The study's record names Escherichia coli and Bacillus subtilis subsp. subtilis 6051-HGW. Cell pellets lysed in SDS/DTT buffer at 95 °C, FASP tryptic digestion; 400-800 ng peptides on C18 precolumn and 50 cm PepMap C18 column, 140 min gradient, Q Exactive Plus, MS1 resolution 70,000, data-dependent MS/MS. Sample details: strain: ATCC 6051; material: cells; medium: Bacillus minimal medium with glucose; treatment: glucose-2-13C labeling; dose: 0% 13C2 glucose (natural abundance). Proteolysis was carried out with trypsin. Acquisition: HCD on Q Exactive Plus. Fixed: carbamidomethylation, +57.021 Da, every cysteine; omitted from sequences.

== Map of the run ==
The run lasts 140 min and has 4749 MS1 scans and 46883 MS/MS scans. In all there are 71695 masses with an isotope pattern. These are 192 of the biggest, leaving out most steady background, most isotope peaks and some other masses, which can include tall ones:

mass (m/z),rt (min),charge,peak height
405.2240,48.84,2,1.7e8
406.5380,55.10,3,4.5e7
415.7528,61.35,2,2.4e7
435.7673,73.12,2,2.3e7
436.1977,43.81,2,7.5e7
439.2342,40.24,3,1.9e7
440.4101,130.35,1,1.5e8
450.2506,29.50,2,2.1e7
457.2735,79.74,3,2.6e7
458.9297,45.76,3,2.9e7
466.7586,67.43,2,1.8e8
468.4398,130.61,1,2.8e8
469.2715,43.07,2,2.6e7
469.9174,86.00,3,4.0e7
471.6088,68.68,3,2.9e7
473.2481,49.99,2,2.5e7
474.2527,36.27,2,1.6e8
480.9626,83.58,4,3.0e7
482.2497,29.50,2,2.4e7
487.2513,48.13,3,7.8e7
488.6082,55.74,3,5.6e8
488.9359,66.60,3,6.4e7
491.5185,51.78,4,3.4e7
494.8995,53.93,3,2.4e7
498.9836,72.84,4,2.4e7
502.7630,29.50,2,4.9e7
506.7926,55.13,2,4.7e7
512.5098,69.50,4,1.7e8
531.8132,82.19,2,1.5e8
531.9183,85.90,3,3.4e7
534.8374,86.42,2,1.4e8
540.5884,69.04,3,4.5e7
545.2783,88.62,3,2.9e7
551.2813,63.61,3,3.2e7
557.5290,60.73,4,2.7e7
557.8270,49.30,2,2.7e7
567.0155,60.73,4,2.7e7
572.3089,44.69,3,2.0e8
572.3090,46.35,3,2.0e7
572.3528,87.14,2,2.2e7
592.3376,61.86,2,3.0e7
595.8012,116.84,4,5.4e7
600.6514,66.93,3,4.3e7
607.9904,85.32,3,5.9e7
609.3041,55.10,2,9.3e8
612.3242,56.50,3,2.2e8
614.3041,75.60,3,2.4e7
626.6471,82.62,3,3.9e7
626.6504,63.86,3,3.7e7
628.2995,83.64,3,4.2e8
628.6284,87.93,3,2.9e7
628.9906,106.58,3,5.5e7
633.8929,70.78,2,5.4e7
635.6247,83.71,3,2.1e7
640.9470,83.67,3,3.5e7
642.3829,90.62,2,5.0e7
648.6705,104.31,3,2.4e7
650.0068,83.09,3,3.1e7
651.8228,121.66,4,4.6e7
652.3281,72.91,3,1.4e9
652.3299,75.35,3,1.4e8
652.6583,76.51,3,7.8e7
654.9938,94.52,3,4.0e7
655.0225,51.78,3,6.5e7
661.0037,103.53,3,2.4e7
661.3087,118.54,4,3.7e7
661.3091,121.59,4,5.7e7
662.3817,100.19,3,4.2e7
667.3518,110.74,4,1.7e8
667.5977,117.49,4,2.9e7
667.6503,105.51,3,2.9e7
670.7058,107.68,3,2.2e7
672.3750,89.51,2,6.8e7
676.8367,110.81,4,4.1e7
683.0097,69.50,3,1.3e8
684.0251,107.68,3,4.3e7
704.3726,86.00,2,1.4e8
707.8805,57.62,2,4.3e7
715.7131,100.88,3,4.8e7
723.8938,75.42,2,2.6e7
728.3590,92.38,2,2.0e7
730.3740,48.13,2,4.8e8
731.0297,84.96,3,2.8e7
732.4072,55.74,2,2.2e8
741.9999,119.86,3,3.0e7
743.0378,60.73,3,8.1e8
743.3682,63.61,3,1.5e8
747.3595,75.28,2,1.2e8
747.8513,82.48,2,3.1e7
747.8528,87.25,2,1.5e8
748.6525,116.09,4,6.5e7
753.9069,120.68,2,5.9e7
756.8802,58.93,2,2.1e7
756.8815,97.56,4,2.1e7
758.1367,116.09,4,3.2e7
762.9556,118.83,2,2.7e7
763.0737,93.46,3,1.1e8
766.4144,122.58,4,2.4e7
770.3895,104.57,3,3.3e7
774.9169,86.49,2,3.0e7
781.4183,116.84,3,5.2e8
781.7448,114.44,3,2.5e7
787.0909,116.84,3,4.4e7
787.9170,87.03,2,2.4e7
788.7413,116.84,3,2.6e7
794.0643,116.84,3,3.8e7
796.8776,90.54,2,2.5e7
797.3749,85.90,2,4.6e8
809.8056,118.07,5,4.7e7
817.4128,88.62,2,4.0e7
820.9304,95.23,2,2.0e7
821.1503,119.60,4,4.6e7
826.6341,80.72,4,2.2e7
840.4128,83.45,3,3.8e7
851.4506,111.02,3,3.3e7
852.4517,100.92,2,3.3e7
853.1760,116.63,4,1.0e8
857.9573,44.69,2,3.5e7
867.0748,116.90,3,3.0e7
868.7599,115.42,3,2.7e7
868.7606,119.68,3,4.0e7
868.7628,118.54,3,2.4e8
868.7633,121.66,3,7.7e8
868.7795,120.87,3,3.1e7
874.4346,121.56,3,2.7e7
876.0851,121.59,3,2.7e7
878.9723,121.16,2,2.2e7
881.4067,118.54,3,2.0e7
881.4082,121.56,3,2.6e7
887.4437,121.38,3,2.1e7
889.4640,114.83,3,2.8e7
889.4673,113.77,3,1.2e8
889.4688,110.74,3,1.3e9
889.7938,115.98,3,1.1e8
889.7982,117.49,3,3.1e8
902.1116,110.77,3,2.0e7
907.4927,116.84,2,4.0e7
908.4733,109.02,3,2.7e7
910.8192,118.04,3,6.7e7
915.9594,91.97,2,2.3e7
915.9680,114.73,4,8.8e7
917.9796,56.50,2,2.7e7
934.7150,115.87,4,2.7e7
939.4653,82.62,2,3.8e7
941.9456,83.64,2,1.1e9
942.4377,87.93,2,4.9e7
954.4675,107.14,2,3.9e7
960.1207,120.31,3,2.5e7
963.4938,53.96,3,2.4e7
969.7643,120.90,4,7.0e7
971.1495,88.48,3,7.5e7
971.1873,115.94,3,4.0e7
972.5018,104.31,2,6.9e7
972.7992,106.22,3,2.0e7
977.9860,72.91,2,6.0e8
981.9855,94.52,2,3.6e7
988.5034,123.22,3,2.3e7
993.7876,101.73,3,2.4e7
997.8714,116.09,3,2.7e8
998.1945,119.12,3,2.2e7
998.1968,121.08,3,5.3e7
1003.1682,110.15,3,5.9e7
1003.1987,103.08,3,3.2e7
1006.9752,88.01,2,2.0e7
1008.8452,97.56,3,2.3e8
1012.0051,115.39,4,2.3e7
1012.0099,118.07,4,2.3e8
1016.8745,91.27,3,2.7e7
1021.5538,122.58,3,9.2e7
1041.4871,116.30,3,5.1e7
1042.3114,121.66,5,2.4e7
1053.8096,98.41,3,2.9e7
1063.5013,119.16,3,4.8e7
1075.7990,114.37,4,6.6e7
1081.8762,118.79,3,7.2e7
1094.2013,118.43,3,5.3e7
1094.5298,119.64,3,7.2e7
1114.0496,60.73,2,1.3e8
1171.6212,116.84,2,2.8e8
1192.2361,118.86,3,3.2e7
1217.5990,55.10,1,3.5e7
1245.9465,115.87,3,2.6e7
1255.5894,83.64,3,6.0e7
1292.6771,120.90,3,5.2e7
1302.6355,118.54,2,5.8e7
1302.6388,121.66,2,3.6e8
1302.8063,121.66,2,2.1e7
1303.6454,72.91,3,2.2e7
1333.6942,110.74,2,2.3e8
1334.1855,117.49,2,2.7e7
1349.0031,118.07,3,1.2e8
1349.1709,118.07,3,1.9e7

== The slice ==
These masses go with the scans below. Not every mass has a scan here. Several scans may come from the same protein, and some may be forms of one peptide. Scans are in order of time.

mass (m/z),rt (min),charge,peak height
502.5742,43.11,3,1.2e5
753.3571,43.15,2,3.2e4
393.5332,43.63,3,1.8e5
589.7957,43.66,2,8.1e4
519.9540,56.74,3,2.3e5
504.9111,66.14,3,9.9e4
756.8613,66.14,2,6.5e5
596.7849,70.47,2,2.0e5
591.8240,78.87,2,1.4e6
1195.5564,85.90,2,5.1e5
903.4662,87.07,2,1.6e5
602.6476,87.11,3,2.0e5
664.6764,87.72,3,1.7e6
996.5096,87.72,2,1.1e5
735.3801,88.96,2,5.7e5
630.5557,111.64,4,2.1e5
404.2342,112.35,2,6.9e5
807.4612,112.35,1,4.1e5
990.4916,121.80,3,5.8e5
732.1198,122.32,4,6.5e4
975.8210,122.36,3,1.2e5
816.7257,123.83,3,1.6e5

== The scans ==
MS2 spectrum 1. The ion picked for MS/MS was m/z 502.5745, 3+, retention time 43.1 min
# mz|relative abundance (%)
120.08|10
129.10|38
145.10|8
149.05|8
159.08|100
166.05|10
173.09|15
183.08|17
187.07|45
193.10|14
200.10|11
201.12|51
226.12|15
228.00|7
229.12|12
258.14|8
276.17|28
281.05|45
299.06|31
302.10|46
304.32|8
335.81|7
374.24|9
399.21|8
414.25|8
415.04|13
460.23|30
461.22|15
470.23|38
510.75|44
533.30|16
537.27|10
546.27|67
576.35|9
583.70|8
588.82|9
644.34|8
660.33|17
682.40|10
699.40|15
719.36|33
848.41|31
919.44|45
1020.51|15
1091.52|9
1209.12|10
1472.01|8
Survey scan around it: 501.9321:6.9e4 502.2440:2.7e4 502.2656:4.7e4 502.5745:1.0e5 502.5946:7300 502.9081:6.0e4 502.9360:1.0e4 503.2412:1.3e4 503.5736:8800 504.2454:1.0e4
Shortlist:
1. DADIATAEADKETR (confident, 99%)
Protein: Flotillin-like protein FloT (floT, O32076)
Peak assignments: 145.10: int(AT-CO), 159.08: a2+, 173.09: int(AT), 187.07: b2+, 201.12: int(DI-CO), 229.12: int(DI), 258.14: int(KE), 276.17: y2+, 302.10: b3+, 460.23: y8++, 510.75: y9++, 533.30: y4+, 537.27: y10-H2O++, 546.27: y10++, 660.33: y12++, 719.36: y6+, 848.41: y7+, 919.44: y8+, 1020.51: y9+

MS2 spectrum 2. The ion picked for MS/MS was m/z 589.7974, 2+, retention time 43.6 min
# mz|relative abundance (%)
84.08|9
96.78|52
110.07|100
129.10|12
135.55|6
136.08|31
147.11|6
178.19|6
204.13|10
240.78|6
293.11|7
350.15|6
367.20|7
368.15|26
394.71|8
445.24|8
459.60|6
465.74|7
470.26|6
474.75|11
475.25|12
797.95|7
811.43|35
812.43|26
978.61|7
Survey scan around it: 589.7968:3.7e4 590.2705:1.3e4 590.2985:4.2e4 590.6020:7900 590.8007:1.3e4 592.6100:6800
Shortlist:
1. TEHPLAYYGK (confident, 99%)
Protein: Phosphopentomutase (drm, P46353)
Peak assignments: 84.08: immonium K-NH3, 110.07: immonium H, 129.10: y1-H2O+, 136.08: immonium Y, 147.11: y1+, 204.13: y2+, 350.15: b3-H2O+, 367.20: y3+, 368.15: b3+, 445.24: int(PLAY), 474.75: y8++, 811.43: y7+

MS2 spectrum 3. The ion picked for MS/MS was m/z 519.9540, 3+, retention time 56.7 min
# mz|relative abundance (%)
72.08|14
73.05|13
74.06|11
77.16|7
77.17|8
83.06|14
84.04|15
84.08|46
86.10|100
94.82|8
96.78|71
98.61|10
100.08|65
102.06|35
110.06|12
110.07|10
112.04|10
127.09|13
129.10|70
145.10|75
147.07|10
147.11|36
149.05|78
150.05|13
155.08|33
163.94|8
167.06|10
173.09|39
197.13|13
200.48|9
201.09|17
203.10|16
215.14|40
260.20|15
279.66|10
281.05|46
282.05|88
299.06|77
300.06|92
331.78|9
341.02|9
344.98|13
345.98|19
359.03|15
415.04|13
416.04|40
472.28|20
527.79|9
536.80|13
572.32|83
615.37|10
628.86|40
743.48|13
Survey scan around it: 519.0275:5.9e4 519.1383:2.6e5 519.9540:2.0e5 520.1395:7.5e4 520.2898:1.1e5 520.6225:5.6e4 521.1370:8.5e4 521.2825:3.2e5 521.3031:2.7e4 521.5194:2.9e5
Shortlist:
1. ATEIAEAEKINQLK (possible, 50%)
2. ATEIAEAEKLNQLK (possible, 50%)
The sequence fits with Ile and with Leu.
Protein: Flotillin-like protein FloT (floT, O32076)
Peak assignments (best match): 74.06: y1++, 84.04: immonium E-H2O, 84.08: immonium K-NH3, 86.10: immonium L/I, 102.06: immonium E, 129.10: y1-H2O+, 145.10: a2+, 147.11: y1+, 155.08: b2-H2O+, 173.09: b2+, 260.20: y2+, 472.28: y8++, 527.79: y9-H2O++, 536.80: y9++, 572.32: y10++, 615.37: y5+, 628.86: y11++, 743.48: y6+

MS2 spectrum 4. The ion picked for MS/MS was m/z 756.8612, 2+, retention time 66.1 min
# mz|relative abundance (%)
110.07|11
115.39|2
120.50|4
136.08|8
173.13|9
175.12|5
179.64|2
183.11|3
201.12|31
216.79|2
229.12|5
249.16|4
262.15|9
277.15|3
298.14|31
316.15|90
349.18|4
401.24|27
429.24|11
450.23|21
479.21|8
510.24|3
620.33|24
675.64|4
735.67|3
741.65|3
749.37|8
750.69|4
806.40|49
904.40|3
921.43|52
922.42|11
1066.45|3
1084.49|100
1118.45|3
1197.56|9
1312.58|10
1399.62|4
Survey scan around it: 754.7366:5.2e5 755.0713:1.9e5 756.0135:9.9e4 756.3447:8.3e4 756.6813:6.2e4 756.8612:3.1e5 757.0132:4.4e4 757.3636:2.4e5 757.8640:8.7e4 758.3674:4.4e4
Shortlist:
1. ISDIYDGEGITSSR (confident, 99%)
Protein: Phosphopentomutase (drm, P46353)
Peak assignments: 136.08: immonium Y, 173.13: a2+, 175.12: y1+, 183.11: b2-H2O+, 201.12: b2+, 229.12: int(DI), 249.16: int(IY-CO), 262.15: y2+, 277.15: int(IY), 298.14: b3-H2O+, 316.15: b3+, 349.18: y3+, 401.24: a4+, 429.24: b4+, 450.23: y4+, 479.21: int(SDIY), 620.33: y6+, 749.37: y7+, 806.40: y8+, 904.40: y9-NH3+, 921.43: y9+, 1084.49: y10+, 1197.56: y11+, 1399.62: y13+

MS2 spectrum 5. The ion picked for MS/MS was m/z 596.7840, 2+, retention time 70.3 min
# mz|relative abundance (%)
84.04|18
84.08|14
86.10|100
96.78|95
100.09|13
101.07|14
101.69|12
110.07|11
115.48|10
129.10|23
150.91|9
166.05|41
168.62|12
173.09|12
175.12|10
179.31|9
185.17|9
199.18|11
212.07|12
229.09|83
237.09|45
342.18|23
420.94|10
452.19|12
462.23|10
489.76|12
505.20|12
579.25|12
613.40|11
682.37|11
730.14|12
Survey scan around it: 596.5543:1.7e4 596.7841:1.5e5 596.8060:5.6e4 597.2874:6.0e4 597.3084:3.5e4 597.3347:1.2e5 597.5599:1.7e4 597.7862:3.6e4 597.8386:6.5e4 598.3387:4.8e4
Shortlist: no reliable match

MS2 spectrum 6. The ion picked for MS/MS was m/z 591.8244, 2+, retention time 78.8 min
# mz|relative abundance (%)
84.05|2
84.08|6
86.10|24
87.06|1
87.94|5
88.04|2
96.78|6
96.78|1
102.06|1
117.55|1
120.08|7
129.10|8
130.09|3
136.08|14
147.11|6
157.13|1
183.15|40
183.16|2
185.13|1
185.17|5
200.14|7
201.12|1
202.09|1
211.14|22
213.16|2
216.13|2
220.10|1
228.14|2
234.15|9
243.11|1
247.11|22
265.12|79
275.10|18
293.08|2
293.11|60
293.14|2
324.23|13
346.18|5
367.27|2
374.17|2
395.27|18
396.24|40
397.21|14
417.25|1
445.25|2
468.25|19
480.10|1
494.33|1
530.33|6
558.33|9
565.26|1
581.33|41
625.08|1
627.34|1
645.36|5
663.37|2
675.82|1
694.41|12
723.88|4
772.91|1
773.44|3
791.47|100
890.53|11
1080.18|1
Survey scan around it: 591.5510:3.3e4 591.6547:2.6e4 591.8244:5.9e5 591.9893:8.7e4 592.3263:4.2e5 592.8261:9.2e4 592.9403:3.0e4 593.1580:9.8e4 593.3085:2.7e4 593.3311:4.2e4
Shortlist:
1. EYVPILAYSK (confident, 99%)
Protein: Phosphopentomutase (drm, P46353)
Peak assignments: 84.05: immonium E-H2O, 84.08: immonium K-NH3, 86.10: immonium L/I, 102.06: a1+, 129.10: y1-H2O+, 130.09: y1-NH3+, 136.08: immonium Y, 147.11: y1+, 157.13: int(LA-CO), 183.15: int(PI-CO), 185.13: int(LA), 211.14: int(PI), 216.13: y2-H2O+, 234.15: y2+, 265.12: a2+, 275.10: b2-H2O+, 293.11: b2+, 324.23: int(PIL), 374.17: b3-H2O+, 395.27: int(PILA), 396.24: y7++, 397.21: y3+, 468.25: y4+, 558.33: int(PILAY), 581.33: y5+, 645.36: int(PILAYS), 694.41: y6+, 791.47: y7+, 890.53: y8+

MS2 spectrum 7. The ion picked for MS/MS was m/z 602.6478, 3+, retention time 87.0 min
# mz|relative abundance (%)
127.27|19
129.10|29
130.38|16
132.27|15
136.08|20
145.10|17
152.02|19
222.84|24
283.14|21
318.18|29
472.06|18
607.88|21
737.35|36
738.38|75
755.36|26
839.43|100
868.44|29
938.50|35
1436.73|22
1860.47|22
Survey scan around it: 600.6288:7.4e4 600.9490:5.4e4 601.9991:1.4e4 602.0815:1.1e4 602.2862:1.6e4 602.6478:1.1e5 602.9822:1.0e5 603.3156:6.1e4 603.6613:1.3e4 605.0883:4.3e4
Shortlist:
1. TAGPDEALIVTGSYLGNK (probable, 90%)
Protein: Flotillin-like protein FloT (floT, O32076)
Peak assignments: 129.10: y1-H2O+, 136.08: immonium Y, 145.10: a2+, 318.18: y3+, 737.35: b8-H2O+, 738.38: y7+, 755.36: b8+, 839.43: y8+, 868.44: b9+, 938.50: y9+

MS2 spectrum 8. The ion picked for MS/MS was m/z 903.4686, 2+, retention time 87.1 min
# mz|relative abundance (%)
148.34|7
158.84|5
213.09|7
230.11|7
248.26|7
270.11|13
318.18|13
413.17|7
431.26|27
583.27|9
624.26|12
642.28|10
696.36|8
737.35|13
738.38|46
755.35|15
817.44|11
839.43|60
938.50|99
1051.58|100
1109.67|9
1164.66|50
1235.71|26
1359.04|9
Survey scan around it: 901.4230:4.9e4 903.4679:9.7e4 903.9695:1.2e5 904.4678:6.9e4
Same neutral mass as scan 7, in a different charge state and at about the same time. The peaks in common include that scan's b8+, y3+, y7+, y8+ and y9+.
Shortlist:
1. TAGPDEALIVTGSYLGNK (confident, 99%)
Protein: Flotillin-like protein FloT (floT, O32076)
Peak assignments: 213.09: int(PD), 230.11: b3+, 270.11: int(GPD), 318.18: y3+, 413.17: int(PDEA), 431.26: y4+, 624.26: b7-H2O+, 642.28: b7+, 737.35: b8-H2O+, 738.38: y7+, 755.35: b8+, 817.44: y16++, 839.43: y8+, 938.50: y9+, 1051.58: y10+, 1164.66: y11+, 1235.71: y12+

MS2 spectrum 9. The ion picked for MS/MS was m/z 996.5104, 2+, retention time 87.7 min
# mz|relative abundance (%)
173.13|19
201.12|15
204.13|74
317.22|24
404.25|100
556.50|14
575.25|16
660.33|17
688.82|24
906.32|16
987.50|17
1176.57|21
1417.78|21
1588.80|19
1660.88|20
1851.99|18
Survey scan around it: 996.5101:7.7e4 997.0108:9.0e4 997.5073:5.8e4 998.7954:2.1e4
Shortlist:
1. TVMNELKDCGLDVISIGK (probable, 90%)
Protein: Phosphopentomutase (drm, P46353)
Peak assignments: 173.13: a2+, 201.12: b2+, 204.13: y2+, 317.22: y3+, 404.25: y4+, 575.25: b5+, 688.82: b12++, 987.50: precursor-H2O++, 1176.57: y11+, 1417.78: y13+, 1588.80: b14+, 1660.88: y15+

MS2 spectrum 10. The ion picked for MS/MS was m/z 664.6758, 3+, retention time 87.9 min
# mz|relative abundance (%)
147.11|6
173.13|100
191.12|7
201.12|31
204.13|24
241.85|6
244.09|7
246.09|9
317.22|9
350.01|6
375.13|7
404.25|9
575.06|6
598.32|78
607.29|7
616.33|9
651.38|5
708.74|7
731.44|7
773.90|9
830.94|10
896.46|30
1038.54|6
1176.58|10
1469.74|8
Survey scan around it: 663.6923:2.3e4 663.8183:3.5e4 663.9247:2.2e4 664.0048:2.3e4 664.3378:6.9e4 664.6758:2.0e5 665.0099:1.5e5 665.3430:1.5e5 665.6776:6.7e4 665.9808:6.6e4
Same neutral mass as scan 9, in a different charge state and at about the same time. Shared peaks include that scan's b2+, y2+, y3+, y4+ and y11+.
Shortlist:
1. TVMNELKDCGLDVISIGK (confident, 99%)
Protein: Phosphopentomutase (drm, P46353)
Peak assignments: 147.11: y1+, 173.13: a2+, 201.12: b2+, 204.13: y2+, 244.09: int(NE), 246.09: int(MN), 317.22: y3+, 375.13: int(MNE), 404.25: y4+, 731.44: y7+, 773.90: y14++, 830.94: y15++, 896.46: y16++, 1176.58: y11+

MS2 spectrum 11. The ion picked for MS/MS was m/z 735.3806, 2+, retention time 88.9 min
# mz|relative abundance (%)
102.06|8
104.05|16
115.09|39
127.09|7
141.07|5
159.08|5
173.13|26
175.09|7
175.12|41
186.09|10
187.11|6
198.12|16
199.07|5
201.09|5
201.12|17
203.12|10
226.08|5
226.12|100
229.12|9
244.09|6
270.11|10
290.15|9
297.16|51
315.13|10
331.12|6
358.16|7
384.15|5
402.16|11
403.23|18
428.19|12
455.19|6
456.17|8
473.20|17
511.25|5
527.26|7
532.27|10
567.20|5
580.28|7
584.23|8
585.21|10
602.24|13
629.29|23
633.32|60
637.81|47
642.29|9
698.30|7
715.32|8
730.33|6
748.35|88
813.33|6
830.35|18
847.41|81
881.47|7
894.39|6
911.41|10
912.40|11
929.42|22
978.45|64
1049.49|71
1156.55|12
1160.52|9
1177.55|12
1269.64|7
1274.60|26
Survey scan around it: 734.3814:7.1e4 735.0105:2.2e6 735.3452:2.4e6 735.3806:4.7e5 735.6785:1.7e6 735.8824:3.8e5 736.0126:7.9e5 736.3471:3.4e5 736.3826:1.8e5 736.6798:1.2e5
Shortlist:
1. SILGSMTVEEIYK (probable, 90%)
Protein: Flotillin-like protein FloT (floT, O32076)
Peak assignments: 102.06: immonium E, 104.05: immonium M, 173.13: a2+, 201.12: b2+, 881.47: y7+, 1156.55: y10+, 1269.64: y11+
Looks chimeric with: ASENAEIDVPQAMVDTELDR, 3+, precursor 735.01. Ions: 159.08: b2+, 175.12: y1+, 290.15: y2+, 402.16: b4+, 403.23: y3+, 473.20: b5+, 532.27: y4+, 602.24: b6+, 633.32: y5+, 715.32: b7+, 748.35: y6+, 830.35: b8+, 847.41: y7+, 929.42: b9+, 978.45: y8+, 1049.49: y9+, 1177.55: y10+, 1274.60: y11+

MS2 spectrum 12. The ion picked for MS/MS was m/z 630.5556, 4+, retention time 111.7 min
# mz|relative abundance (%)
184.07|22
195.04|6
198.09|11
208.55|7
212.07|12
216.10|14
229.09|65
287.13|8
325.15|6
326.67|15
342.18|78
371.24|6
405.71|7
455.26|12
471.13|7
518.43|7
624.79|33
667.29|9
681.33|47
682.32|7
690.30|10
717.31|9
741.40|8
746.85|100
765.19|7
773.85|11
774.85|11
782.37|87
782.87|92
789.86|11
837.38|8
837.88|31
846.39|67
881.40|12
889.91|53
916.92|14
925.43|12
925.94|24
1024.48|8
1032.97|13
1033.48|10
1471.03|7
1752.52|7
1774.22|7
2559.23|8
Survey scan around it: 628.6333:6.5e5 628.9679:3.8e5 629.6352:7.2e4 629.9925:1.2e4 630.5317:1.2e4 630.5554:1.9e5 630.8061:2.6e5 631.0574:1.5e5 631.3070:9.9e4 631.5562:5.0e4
Shortlist: none found

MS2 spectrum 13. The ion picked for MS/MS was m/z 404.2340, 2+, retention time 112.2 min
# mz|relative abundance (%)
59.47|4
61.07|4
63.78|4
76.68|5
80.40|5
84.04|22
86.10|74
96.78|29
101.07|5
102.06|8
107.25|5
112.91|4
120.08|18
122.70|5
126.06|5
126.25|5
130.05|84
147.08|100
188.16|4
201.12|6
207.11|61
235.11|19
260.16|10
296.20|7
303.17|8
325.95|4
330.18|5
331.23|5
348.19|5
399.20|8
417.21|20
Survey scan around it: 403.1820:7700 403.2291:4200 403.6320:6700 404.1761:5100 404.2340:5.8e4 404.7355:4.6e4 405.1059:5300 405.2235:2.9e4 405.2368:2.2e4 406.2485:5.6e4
Shortlist:
1. SFLSLLQ (probable, 90%)
Protein: Phosphopentomutase (drm, P46353)
Peak assignments: 84.04: immonium Q-NH3, 86.10: immonium L/I, 101.07: immonium Q, 120.08: immonium F, 130.05: y1-NH3+, 147.08: y1+, 201.12: int(LS), 207.11: a2+, 235.11: b2+, 260.16: y2+, 330.18: b3-H2O+, 348.19: b3+, 417.21: b4-H2O+

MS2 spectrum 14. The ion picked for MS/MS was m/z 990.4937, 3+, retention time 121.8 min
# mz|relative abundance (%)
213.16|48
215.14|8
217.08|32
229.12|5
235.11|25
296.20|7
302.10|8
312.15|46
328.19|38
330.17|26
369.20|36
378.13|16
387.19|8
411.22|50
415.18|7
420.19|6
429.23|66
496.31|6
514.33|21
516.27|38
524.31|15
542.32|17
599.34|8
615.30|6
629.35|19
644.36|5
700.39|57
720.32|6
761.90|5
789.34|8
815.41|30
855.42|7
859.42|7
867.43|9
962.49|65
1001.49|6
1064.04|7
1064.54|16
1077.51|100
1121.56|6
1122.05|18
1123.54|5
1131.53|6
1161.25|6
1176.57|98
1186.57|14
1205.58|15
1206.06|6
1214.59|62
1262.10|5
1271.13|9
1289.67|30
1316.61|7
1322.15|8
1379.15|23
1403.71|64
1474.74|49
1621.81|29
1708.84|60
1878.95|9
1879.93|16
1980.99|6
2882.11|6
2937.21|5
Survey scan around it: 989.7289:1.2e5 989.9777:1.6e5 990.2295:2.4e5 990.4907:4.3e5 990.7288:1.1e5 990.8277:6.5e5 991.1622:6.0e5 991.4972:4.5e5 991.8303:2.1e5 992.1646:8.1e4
Shortlist:
1. VIDTLGEDFTGLSFANLVDFDALFGHR (confident, 99%)
Protein: Phosphopentomutase (drm, P46353)
Peak assignments: 213.16: b2+, 215.14: int(TL), 217.08: int(DT), 229.12: int(ID), 235.11: int(SF), 302.10: int(GED), 328.19: b3+, 330.17: int(IDT), 369.20: y3+, 378.13: int(DFD), 387.19: int(DTLG), 411.22: b4-H2O+, 415.18: int(LGED), 420.19: int(SFAN), 429.23: b4+, 514.33: a5+, 516.27: y4+, 524.31: b5-H2O+, 542.32: b5+, 599.34: b6+, 629.35: y5+, 700.39: y6+, 815.41: y7+, 962.49: y8+, 1064.04: y19++, 1064.54: y19++ 13C, 1077.51: y9+, 1121.56: y20++, 1176.57: y10+, 1205.58: y22-H2O++, 1206.06: y22-NH3++, 1214.59: y22++, 1262.10: y23-H2O++, 1271.13: y23++, 1289.67: y11+, 1379.15: y25++, 1403.71: y12+, 1474.74: y13+, 1621.81: y14+, 1708.84: y15+, 1878.95: y17+

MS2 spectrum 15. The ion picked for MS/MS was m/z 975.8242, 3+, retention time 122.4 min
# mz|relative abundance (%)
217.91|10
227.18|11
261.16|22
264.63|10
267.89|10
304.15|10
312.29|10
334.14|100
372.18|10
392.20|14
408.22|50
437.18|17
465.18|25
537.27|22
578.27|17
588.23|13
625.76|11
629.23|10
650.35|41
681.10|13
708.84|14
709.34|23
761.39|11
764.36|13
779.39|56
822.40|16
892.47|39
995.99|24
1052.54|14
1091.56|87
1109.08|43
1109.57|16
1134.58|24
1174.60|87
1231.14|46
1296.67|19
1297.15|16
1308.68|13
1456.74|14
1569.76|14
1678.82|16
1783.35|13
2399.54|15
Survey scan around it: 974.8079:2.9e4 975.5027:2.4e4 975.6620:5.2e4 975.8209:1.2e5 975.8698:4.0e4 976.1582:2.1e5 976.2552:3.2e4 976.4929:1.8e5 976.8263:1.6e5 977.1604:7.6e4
Shortlist:
1. ADFMLMILRPTMEELNQIELEFNK (confident, 99%)
Protein: Coproheme decarboxylase (chdC, P39645)
Peak assignments: 227.18: int(IL), 261.16: y2+, 334.14: b3+, 372.18: int(EEL), 392.20: int(FML), 408.22: y3+, 465.18: b4+, 537.27: y4+, 578.27: b5+, 588.23: int(PTMEE), 650.35: y5+, 761.39: y6-H2O+, 779.39: y6+, 822.40: b7+, 892.47: y7+, 995.99: y16++, 1052.54: y17++, 1091.56: b9+, 1109.08: y18++, 1134.58: y9+, 1174.60: y19++, 1231.14: y20++, 1296.67: y21++, 1678.82: b14+

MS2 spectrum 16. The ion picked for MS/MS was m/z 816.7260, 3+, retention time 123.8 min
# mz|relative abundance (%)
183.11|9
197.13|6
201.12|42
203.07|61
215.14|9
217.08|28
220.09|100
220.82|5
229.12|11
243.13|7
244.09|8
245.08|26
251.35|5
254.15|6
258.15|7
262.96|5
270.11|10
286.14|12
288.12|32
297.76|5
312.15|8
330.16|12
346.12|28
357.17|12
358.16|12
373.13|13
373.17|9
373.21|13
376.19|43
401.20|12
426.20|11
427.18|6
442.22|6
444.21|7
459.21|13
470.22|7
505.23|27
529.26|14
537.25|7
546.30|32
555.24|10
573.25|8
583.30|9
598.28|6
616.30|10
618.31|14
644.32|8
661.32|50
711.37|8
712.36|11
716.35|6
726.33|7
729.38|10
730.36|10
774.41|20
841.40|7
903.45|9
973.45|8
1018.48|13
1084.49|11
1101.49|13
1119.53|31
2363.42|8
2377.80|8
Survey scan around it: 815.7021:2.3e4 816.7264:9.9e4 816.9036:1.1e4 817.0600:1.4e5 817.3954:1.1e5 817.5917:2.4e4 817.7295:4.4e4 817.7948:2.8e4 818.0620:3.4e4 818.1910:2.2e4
Shortlist: no confident match

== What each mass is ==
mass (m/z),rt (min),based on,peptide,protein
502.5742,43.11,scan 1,DADIATAEADKETR,floT
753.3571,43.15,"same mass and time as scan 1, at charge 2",DADIATAEADKETR,floT
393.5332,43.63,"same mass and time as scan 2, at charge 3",TEHPLAYYGK,drm
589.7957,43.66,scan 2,TEHPLAYYGK,drm
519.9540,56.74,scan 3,ATEIAEAEKINQLK (I or L uncertain),floT
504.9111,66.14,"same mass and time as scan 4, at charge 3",ISDIYDGEGITSSR,drm
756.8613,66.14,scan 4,ISDIYDGEGITSSR,drm
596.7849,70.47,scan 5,unassigned,-
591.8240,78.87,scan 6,EYVPILAYSK,drm
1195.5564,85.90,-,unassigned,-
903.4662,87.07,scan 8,TAGPDEALIVTGSYLGNK,floT
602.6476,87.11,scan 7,TAGPDEALIVTGSYLGNK,floT
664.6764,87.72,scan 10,TVMNELKDCGLDVISIGK,drm
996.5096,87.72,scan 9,TVMNELKDCGLDVISIGK,drm
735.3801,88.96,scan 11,SILGSMTVEEIYK,floT
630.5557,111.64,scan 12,unassigned,-
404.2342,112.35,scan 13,SFLSLLQ,drm
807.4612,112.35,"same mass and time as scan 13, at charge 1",SFLSLLQ,drm
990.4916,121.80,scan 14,VIDTLGEDFTGLSFANLVDFDALFGHR,drm
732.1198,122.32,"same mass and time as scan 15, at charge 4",ADFMLMILRPTMEELNQIELEFNK,chdC
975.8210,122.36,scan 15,ADFMLMILRPTMEELNQIELEFNK,chdC
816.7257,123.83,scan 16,unassigned,-

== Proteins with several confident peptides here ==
- Scans 1, 3, 7, 8 and 11: 4 peptides of Flotillin-like protein FloT (floT, O32076). These scans cover residues 29-46, 145-157, 210-223 and 241-254 of its 509 residues.
- Scans 2, 4, 6, 9, 10, 13 and 14: 6 peptides of Phosphopentomutase (drm, P46353). These scans cover residues 68-77, 225-256, 268-294, 344-353 and 388-394 of its 394 residues.